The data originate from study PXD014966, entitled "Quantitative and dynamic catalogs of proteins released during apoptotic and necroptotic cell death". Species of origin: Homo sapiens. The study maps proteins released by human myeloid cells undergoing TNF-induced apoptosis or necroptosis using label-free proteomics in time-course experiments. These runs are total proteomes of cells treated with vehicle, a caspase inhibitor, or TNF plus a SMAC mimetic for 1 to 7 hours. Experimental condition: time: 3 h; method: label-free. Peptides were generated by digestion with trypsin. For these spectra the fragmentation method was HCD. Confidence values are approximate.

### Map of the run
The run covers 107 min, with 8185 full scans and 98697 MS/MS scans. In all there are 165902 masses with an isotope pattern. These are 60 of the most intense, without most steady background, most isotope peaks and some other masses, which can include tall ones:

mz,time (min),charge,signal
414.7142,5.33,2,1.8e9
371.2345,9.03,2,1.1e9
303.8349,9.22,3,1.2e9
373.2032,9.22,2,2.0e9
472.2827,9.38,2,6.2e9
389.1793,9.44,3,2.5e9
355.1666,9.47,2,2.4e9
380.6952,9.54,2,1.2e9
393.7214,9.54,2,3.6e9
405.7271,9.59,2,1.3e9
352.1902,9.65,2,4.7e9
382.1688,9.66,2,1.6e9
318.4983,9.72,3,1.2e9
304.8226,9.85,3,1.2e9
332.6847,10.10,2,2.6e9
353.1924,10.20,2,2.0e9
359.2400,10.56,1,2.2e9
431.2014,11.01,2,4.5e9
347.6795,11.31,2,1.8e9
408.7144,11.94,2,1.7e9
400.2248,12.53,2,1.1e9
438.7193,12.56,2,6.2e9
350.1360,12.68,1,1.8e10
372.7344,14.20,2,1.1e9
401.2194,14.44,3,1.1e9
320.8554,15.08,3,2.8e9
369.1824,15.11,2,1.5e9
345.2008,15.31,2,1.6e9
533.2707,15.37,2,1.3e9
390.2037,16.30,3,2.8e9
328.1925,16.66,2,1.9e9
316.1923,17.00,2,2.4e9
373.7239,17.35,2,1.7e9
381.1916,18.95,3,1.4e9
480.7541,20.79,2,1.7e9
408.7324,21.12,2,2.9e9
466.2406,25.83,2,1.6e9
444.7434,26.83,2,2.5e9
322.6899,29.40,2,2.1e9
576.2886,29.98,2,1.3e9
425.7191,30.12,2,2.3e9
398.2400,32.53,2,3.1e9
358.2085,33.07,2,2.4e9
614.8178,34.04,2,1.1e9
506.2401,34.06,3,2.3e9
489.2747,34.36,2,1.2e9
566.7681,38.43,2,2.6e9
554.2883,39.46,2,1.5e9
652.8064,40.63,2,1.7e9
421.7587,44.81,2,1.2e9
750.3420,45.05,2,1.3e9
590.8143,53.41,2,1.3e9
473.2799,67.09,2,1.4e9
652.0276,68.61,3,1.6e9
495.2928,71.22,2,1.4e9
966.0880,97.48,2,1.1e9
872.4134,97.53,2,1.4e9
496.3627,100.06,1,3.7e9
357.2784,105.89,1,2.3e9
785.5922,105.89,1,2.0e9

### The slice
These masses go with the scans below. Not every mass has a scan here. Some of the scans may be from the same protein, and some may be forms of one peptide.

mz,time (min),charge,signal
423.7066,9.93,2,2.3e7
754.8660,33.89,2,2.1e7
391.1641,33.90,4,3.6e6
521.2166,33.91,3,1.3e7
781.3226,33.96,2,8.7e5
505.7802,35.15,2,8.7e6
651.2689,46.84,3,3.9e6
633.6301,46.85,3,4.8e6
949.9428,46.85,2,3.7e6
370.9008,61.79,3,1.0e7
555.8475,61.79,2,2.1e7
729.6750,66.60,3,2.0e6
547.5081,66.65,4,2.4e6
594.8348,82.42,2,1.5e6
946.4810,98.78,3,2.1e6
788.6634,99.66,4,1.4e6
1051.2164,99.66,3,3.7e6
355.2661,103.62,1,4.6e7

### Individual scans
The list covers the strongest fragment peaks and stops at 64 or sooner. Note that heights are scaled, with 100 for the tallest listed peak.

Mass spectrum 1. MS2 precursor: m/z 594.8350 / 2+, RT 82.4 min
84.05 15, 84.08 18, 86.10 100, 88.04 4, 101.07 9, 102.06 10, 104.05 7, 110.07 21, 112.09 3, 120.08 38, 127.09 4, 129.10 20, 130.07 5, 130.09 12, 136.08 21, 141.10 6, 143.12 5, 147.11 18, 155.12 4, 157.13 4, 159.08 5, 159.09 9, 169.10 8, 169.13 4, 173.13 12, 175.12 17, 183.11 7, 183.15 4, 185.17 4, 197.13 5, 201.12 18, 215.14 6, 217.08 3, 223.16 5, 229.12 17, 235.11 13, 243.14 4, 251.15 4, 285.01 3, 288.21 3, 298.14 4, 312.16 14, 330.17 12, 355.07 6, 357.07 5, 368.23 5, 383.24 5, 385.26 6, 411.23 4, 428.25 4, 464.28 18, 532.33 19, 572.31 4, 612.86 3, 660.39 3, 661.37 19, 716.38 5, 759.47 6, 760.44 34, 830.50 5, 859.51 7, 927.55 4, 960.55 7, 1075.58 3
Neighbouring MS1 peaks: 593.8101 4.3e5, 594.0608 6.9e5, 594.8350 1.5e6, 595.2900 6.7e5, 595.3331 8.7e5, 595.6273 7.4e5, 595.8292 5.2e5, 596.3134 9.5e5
Putative peptide: LDTVVEFPIR (99%)
Peak annotations:
86.10  immonium L/I
120.08  immonium F
760.44  y6
532.33  y4
661.37  y5
201.12  a2
229.12  b2
175.12  y1
84.05  immonium E-H2O
312.16  b3-H2O
330.17  b3
102.06  immonium E
859.51  y7
960.55  y8
385.26  y3
368.23  y3-NH3
411.23  b4-H2O
88.04  immonium D
112.09  immonium R-NH3
217.08  internal-DT
288.21  y2
1075.58  y9

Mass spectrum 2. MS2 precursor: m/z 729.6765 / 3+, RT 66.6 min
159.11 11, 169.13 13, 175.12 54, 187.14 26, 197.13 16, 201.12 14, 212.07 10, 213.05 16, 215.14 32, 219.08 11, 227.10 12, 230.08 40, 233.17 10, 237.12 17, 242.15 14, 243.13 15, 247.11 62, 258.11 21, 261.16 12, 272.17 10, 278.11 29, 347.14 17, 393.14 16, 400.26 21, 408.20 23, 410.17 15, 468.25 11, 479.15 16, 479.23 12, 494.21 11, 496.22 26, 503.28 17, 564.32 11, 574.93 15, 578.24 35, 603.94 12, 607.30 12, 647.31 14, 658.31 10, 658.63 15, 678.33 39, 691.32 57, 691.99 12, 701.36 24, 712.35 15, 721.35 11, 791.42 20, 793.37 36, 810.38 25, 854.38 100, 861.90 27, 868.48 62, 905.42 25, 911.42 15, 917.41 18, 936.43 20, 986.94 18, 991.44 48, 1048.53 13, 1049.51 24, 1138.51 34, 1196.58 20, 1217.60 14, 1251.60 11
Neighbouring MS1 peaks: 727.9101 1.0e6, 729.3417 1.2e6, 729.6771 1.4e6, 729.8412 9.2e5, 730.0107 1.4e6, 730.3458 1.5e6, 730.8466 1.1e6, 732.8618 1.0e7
Putative peptide: LTYSHGNYLFHYIC[Carbamidomethyl]QDR (99%)
Peak annotations:
854.38  y6
691.32  y5
175.12  y1
991.44  y7
793.37  y12^2
578.24  y4
1138.51  y8
215.14  b2
278.11  internal-NY
861.90  y13^2
187.14  a2
496.22  y7^2
905.42  y14^2
1049.51  b9
936.43  b8
1196.58  b10
986.94  y15^2
197.13  b2-H2O
603.94  y14^3
1251.60  y9
658.31  b11-H2O^2
Probably mixed in: LFM[Oxidation]AQALQEYNN/2 at m/z 729.34, with y2 247.11, b2 261.16, b3 408.20, y3 410.17, b4 479.23, b5 607.30, b6 678.33, b7 791.42

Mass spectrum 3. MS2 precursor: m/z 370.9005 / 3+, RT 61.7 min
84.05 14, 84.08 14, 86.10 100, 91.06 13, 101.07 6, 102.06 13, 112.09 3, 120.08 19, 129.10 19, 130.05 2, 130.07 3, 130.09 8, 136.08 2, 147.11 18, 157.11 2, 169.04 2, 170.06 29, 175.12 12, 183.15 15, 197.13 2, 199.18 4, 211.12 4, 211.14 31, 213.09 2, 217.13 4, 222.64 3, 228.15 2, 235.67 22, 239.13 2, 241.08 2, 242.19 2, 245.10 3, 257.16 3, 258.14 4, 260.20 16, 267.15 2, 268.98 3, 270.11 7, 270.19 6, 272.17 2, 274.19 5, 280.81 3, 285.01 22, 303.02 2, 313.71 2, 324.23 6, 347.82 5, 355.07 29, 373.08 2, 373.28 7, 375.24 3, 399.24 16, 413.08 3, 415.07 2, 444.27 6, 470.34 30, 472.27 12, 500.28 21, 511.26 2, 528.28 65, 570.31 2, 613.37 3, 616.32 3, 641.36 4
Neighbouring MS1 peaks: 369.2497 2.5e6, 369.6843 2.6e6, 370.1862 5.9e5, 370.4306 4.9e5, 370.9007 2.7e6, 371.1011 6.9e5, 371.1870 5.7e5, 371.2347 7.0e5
Putative peptide: RLEEIPLIK (99%)
Peak annotations:
86.10  immonium L/I
528.28  b4
211.14  internal-IP
470.34  y4
235.67  y4^2
500.28  a4
129.10  y1-H2O
147.11  y1
260.20  y2
399.24  b3
183.15  internal-IP-CO
84.08  immonium K-NH3
84.05  immonium E-H2O
102.06  immonium E
130.09  y1-NH3
373.28  y3
324.23  internal-IPL
270.19  b2
641.36  b5
613.37  a5
112.09  immonium R-NH3
242.19  y2-H2O
511.26  b4-NH3

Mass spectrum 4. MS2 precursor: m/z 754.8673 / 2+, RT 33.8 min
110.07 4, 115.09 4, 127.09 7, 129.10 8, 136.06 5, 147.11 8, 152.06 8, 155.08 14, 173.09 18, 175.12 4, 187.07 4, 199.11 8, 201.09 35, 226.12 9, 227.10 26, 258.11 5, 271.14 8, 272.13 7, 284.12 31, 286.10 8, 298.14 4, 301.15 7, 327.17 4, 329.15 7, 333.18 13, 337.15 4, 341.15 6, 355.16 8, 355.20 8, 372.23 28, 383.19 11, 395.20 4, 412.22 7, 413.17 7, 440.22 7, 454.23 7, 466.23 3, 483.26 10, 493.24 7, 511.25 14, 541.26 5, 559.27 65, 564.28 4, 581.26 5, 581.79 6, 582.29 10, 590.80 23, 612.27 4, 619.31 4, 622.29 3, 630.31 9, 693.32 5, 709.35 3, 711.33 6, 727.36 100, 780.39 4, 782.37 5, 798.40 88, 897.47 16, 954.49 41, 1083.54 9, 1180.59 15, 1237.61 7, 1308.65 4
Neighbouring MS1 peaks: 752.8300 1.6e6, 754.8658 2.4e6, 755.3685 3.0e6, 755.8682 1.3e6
Putative peptide: AEAGPEGVAPAPEGEK (99%)
Peak annotations:
727.36  y7
798.40  y8
559.27  y5
954.49  y10
201.09  b2
284.12  internal-GPE
227.10  internal-PE
590.80  y12^2
173.09  a2
897.47  y9
1180.59  y12
155.08  internal-GP
333.18  y3
383.19  internal-PEGV
226.12  internal-AGP
630.31  y6
1083.54  y11
355.16  internal-EAGP
147.11  y1
129.10  y1-H2O
199.11  internal-PE-CO
413.17  internal-PEGE
454.23  internal-PEGVA
1237.61  y13
301.15  a4
272.13  b3
329.15  b4
127.09  internal-GP-CO
341.15  internal-GPEG
711.33  b8
581.79  y12-H2O^2
693.32  b8-H2O
258.11  internal-EAG
541.26  y5-H2O
782.37  b9
581.26  internal-PAPEGE
1308.65  y14
619.31  y13^2
187.07  internal-EG
780.39  y8-H2O
298.14  internal-APE
709.35  y7-H2O

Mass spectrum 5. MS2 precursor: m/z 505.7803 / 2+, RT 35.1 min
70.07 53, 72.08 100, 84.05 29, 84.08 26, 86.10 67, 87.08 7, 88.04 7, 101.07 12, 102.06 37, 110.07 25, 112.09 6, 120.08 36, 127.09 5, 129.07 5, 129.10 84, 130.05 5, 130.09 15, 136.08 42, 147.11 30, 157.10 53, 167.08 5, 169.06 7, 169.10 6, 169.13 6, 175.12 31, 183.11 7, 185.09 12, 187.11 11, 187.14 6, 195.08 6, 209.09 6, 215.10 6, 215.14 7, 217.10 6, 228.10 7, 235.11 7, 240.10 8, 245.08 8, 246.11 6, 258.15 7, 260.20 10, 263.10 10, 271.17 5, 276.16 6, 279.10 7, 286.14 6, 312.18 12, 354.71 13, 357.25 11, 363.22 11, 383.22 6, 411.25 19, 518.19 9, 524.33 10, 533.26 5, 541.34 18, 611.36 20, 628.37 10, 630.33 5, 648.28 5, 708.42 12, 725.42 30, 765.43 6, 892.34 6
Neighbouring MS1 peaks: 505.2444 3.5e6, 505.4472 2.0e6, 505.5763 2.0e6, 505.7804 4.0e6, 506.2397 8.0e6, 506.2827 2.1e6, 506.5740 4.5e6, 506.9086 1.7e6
Putative peptide: GVEPSPSPIK (99%)
Peak annotations:
72.08  immonium V
129.10  a2
86.10  immonium L/I
70.07  immonium P
157.10  b2
102.06  immonium E
725.42  y7
147.11  y1
84.05  immonium E-H2O
84.08  immonium K-NH3
541.34  y5
130.09  y1-NH3
185.09  internal-PS
357.25  y3
363.22  y7^2
628.37  y6
260.20  y2
258.15  a3
286.14  b3
167.08  internal-PS-H2O
271.17  y5^2

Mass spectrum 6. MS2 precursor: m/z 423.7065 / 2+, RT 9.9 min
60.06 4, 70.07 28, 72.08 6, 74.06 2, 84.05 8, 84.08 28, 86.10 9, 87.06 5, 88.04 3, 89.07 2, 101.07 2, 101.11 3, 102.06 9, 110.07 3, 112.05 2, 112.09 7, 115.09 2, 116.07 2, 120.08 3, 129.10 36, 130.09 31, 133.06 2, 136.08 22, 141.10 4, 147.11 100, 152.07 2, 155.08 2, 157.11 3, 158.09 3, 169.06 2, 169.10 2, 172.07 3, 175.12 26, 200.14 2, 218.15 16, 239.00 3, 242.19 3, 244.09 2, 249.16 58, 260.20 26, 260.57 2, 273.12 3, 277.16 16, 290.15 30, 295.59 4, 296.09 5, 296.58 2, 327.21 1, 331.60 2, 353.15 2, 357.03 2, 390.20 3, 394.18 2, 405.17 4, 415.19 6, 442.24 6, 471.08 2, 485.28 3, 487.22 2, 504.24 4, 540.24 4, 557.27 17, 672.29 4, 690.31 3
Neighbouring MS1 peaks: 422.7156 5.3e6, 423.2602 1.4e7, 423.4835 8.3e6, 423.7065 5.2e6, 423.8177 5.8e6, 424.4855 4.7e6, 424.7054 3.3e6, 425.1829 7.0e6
Putative peptide: RGLDDDR (99%)
Peak annotations:
290.15  y2
175.12  y1
557.27  b5
86.10  immonium L/I
112.09  immonium R-NH3
415.19  precursor-NH3^2
442.24  b4
672.29  b6
405.17  y3
540.24  b5-NH3
158.09  y1-NH3
690.31  y6
88.04  immonium D
157.11  y1-H2O
273.12  y2-NH3
327.21  b3

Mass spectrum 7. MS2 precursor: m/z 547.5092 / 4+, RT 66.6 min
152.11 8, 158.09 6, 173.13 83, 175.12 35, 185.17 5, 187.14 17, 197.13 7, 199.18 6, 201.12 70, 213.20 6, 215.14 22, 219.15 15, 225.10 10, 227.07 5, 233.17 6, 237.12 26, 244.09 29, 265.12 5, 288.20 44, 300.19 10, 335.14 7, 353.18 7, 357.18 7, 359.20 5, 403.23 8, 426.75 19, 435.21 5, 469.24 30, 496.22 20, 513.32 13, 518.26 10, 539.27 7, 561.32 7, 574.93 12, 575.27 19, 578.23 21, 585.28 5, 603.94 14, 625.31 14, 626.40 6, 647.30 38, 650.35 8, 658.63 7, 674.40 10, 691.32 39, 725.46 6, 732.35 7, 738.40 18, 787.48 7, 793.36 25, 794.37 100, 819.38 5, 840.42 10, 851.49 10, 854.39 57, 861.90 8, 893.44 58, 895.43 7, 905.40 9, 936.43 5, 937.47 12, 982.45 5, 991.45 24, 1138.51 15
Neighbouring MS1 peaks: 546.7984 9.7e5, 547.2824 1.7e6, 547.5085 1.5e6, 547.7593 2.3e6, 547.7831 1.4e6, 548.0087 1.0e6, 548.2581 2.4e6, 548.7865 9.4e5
The same neutral mass as scan 2, in a different charge state and at about the same time. Shared peaks include scan 2's y6, y7, y7^2, y8, y12^2, y13^2, y14^2 and y14^3.
Putative peptide: LTYSHGNYLFHYIC[Carbamidomethyl]QDR (99%)
Peak annotations:
854.39  y6
691.32  y5
175.12  y1
793.36  y12^2
991.45  y7
215.14  b2
578.23  y4
496.22  y7^2
575.27  y13^3+i
187.14  a2
1138.51  y8
603.94  y14^3
574.93  y13^3
905.40  y14^2
861.90  y13^2
335.14  internal-GNY
197.13  b2-H2O
158.09  y1-NH3
936.43  b8
Probably mixed in: SLVFEDDLR/2 at m/z 547.28, with b2 201.12, y2 288.20, b3 300.19, y3 403.23, y5 647.30, y6 794.37, y7 893.44

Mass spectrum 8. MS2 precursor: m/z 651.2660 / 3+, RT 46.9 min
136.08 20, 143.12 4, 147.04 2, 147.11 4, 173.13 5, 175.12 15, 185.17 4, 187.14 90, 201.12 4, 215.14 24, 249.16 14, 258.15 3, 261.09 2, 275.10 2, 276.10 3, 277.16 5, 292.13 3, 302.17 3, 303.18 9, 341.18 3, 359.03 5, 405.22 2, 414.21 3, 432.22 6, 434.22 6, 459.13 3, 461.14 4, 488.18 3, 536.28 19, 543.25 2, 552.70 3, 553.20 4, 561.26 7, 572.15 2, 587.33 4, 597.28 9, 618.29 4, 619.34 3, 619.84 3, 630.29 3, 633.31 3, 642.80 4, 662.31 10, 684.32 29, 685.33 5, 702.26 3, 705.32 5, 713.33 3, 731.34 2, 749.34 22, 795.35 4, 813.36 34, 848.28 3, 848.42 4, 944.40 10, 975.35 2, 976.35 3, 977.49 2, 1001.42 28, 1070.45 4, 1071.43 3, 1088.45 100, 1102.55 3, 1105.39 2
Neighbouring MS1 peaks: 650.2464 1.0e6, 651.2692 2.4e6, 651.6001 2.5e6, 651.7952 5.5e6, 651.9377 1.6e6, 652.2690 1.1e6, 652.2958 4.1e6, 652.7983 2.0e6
Putative peptide: LYQPEYQEVSTEEQR with an iron(III) ion in place of three protons (+52.911 Da) (unlocalised) (90%)
Peak annotations:
749.34  y6
136.08  immonium Y
175.12  y1
249.16  a2
662.31  y5
303.18  y2
561.26  y4
432.22  y3
277.16  b2
848.42  y7
414.21  y3-H2O
405.22  b3
543.25  y4-H2O
975.35  b7

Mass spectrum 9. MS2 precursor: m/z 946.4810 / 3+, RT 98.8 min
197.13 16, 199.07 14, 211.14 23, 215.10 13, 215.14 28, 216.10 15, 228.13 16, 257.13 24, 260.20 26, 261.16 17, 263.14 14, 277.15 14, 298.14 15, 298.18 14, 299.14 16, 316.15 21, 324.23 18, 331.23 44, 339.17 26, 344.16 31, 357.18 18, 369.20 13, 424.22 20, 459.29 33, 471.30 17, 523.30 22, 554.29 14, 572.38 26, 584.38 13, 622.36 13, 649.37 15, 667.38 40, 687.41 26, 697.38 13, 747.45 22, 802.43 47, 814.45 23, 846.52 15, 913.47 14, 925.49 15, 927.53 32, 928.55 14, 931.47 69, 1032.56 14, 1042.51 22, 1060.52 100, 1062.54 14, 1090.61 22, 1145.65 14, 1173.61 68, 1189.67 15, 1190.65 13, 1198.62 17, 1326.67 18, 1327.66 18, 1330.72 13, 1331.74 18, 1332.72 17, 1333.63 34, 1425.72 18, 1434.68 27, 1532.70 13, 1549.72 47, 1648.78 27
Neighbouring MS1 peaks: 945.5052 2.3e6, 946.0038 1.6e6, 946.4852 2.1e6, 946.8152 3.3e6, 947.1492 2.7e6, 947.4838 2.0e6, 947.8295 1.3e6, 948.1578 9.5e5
Putative peptide: GAQSPLIFLYVVDTC[Carbamidomethyl]LEEDDLQALK (99%)
Peak annotations:
1060.52  y9
931.47  y8
1173.61  y10
1549.72  y13
802.43  y7
331.23  y3
667.38  b7
1333.63  y11
459.29  y4
927.53  b9
344.16  b4
1648.78  y14
1434.68  y12
260.20  y2
572.38  y5
687.41  y6
257.13  b3
814.45  b8
211.14  internal-PL
1042.51  y9-H2O
1090.61  b10
523.30  internal-FLYV
747.45  internal-PLIFLY
316.15  internal-VDT
324.23  internal-PLI
357.18  internal-DLQ
261.16  internal-IF
471.30  internal-PLIF
298.14  internal-VDT-H2O
649.37  b7-H2O
216.10  internal-QS
1189.67  b11
277.15  internal-LY
298.18  internal-SPL
554.29  b6
263.14  internal-YV
913.47  y8-H2O
1532.70  y13-NH3
584.38  internal-PLIFL
215.10  internal-VD

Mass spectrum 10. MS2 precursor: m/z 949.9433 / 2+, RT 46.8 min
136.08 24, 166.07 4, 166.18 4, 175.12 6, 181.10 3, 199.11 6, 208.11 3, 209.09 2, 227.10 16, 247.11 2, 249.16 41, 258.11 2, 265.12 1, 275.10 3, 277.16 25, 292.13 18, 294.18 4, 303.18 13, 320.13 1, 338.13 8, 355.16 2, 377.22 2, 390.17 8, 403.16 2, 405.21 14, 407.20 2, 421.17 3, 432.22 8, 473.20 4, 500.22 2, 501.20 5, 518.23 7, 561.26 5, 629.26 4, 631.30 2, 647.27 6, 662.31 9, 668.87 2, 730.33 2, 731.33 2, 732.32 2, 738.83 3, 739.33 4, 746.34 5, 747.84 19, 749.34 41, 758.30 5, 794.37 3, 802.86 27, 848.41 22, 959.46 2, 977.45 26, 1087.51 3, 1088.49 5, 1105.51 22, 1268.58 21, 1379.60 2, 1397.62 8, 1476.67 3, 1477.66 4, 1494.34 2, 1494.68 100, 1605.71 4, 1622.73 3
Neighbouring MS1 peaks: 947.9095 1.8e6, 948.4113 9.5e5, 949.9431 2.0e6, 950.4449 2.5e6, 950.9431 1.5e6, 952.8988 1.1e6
Compared with scan 8, this peptide measures about 52.90 Da lighter. The peaks in common include scan 8's b3, y1, y2, y3, y4, y5, y6 and y7.
Putative peptide: LYQPEYQEVSTEEQR (99%)
Peak annotations:
1494.68  y12
249.16  a2
749.34  y6
802.86  y13-H2O^2
977.45  y8
277.16  b2
136.08  immonium Y
848.41  y7
1105.51  y9
1268.58  y10
747.84  y12^2
292.13  internal-YQ
227.10  internal-PE
405.21  b3
303.18  y2
662.31  y5
432.22  y3
1397.62  y11
390.17  internal-PEY
518.23  internal-YQPE
175.12  y1
647.27  internal-PEYQE
199.11  internal-PE-CO
1088.49  y9-NH3
561.26  y4
746.34  internal-PEYQEV
1477.66  y12-NH3
1605.71  y13-NH3
739.33  y12-NH3^2
421.17  internal-EYQ
1476.67  y12-H2O
794.37  b6
1087.51  y9-H2O
1622.73  y13
738.83  y12-H2O^2
258.11  internal-QE
355.16  internal-QPE
209.09  internal-PE-H2O
377.22  a3
732.32  y6-NH3
1379.60  y11-H2O
403.16  internal-EYQ-H2O
731.33  y6-H2O

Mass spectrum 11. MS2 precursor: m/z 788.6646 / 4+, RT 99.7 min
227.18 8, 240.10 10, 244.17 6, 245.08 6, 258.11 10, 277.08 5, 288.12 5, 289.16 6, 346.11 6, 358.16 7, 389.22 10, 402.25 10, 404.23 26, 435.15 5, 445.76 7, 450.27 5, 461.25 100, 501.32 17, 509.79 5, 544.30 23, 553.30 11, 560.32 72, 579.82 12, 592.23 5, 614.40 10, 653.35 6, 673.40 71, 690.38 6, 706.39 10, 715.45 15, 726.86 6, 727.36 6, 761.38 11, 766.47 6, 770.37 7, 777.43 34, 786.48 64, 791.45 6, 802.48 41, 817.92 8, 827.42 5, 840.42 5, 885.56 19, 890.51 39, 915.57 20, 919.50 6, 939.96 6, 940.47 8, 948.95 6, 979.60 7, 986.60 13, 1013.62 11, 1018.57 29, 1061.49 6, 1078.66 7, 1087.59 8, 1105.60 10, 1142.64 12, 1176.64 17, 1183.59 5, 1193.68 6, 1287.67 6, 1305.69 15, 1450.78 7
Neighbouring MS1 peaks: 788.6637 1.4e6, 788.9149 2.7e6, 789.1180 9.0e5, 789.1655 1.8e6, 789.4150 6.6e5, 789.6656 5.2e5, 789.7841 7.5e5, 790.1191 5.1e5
Putative peptide: VPGPVQQALQSAEM[Oxidation]SLDEIEQVILVGGATR (85%) or PVGPVQQALQSAEM[Oxidation]SLDEIEQVILVGGATR (15%)
The order of two neighbouring residues is in doubt.
Peak annotations for the first candidate:
461.25  y5
560.32  y6
673.40  y7
786.48  y8
890.51  b9
777.43  b8
1018.57  b10
404.23  y4
885.56  y9
1176.64  b12
1305.69  b13
1142.64  y11
1105.60  b11
258.11  internal-EQ
706.39  b7
240.10  internal-EQ-H2O
227.18  internal-IL
1087.59  b11-H2O
358.16  internal-LDE
245.08  internal-DE
450.27  b5
277.08  internal-EM[Oxidation]
288.12  internal-SAE
435.15  internal-SAEM[Oxidation]
Probably mixed in: KPLVIIAEDVDGEALSTLVLNR/3 at m/z 789.12, with y2 289.16, y3 402.25, y4 501.32, y5 614.40, y6 715.45, y7 802.48, y8 915.57, y9 986.60, b11 1193.68, b14 1450.78

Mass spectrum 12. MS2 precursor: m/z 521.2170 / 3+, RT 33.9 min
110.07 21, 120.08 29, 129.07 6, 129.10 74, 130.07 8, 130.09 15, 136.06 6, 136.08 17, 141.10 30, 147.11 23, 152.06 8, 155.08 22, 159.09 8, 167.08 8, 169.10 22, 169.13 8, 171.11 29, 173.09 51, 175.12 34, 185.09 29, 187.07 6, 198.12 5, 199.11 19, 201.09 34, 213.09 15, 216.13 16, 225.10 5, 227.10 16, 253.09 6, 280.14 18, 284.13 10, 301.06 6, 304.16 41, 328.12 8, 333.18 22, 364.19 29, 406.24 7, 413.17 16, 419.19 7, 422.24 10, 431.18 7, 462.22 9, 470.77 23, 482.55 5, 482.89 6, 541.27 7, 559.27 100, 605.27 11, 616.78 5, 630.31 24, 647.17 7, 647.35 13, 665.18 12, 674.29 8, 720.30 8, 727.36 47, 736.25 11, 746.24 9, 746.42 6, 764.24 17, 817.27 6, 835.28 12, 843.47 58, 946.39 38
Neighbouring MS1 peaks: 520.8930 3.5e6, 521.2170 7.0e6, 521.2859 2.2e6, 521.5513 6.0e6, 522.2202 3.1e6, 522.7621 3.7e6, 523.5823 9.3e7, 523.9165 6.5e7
Compared with scan 4, this peptide measures about 52.91 Da heavier. The peaks in common include that scan's b2, y1, y3, y5, y6 and y7. Moved by the same mass: that scan's b8 to 764.24, b9 to 835.28.
Putative peptide: AEAGPEGVAPAPEGEK plus an iron(III) ion in place of three protons (+52.911 Da), site not determined (90%)
Peak annotations:
559.27  y5
129.10  y1-H2O
173.09  a2
727.36  y7
201.09  b2
364.19  y7^2
630.31  y6
147.11  y1
333.18  y3
280.14  y5^2
764.24  b8
413.17  internal-PEGE
130.09  y1-NH3
835.28  b9
665.18  b7
736.25  a8
284.13  internal-PEG
462.22  y4
746.24  b8-H2O
647.17  b7-H2O
541.27  y5-H2O
817.27  b9-H2O

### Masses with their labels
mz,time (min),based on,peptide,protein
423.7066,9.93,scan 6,RGLDDDR,EIF3A
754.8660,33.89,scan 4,AEAGPEGVAPAPEGEK,HYOU1
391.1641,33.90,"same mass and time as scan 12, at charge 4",AEAGPEGVAPAPEGEK + an iron(III) ion in place of three protons (+52.911 Da) (site open),HYOU1
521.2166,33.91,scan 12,"AEAGPEGVAPAPEGEK plus an iron(III) ion in place of three protons (+52.911 Da), site not determined",HYOU1
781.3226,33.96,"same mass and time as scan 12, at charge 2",AEAGPEGVAPAPEGEK + an iron(III) ion in place of three protons (+52.911 Da) (site open),HYOU1
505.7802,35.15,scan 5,GVEPSPSPIK,UFD1
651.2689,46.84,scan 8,LYQPEYQEVSTEEQR with an iron(III) ion in place of three protons (+52.911 Da) (unlocalised),HYOU1
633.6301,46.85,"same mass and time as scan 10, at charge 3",LYQPEYQEVSTEEQR,HYOU1
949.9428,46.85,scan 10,LYQPEYQEVSTEEQR,HYOU1
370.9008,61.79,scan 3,RLEEIPLIK,EIF3A
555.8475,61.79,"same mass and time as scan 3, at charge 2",RLEEIPLIK,EIF3A
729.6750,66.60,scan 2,LTYSHGNYLFHYIC[Carbamidomethyl]QDR,VAMP7
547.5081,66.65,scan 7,LTYSHGNYLFHYIC[Carbamidomethyl]QDR,VAMP7
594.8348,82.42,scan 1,LDTVVEFPIR,USP4
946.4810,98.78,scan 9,GAQSPLIFLYVVDTC[Carbamidomethyl]LEEDDLQALK,SEC23B
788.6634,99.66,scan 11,VPGPVQQALQSAEM[Oxidation]SLDEIEQVILVGGATR,HYOU1
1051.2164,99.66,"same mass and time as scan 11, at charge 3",VPGPVQQALQSAEM[Oxidation]SLDEIEQVILVGGATR,HYOU1
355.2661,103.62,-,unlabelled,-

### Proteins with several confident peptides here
- Scans 3 and 6: 2 peptides of Eukaryotic translation initiation factor 3 subunit A (EIF3A, Q14152). These scans cover residues 703-711 and 1071-1077 of its 1382 residues.
- Scans 4, 8, 10, 11 and 12: 3 peptides of Hypoxia up-regulated protein 1 (HYOU1, Q9Y4L1). These scans cover residues 359-388, 670-685 and 754-768 of its 999 residues.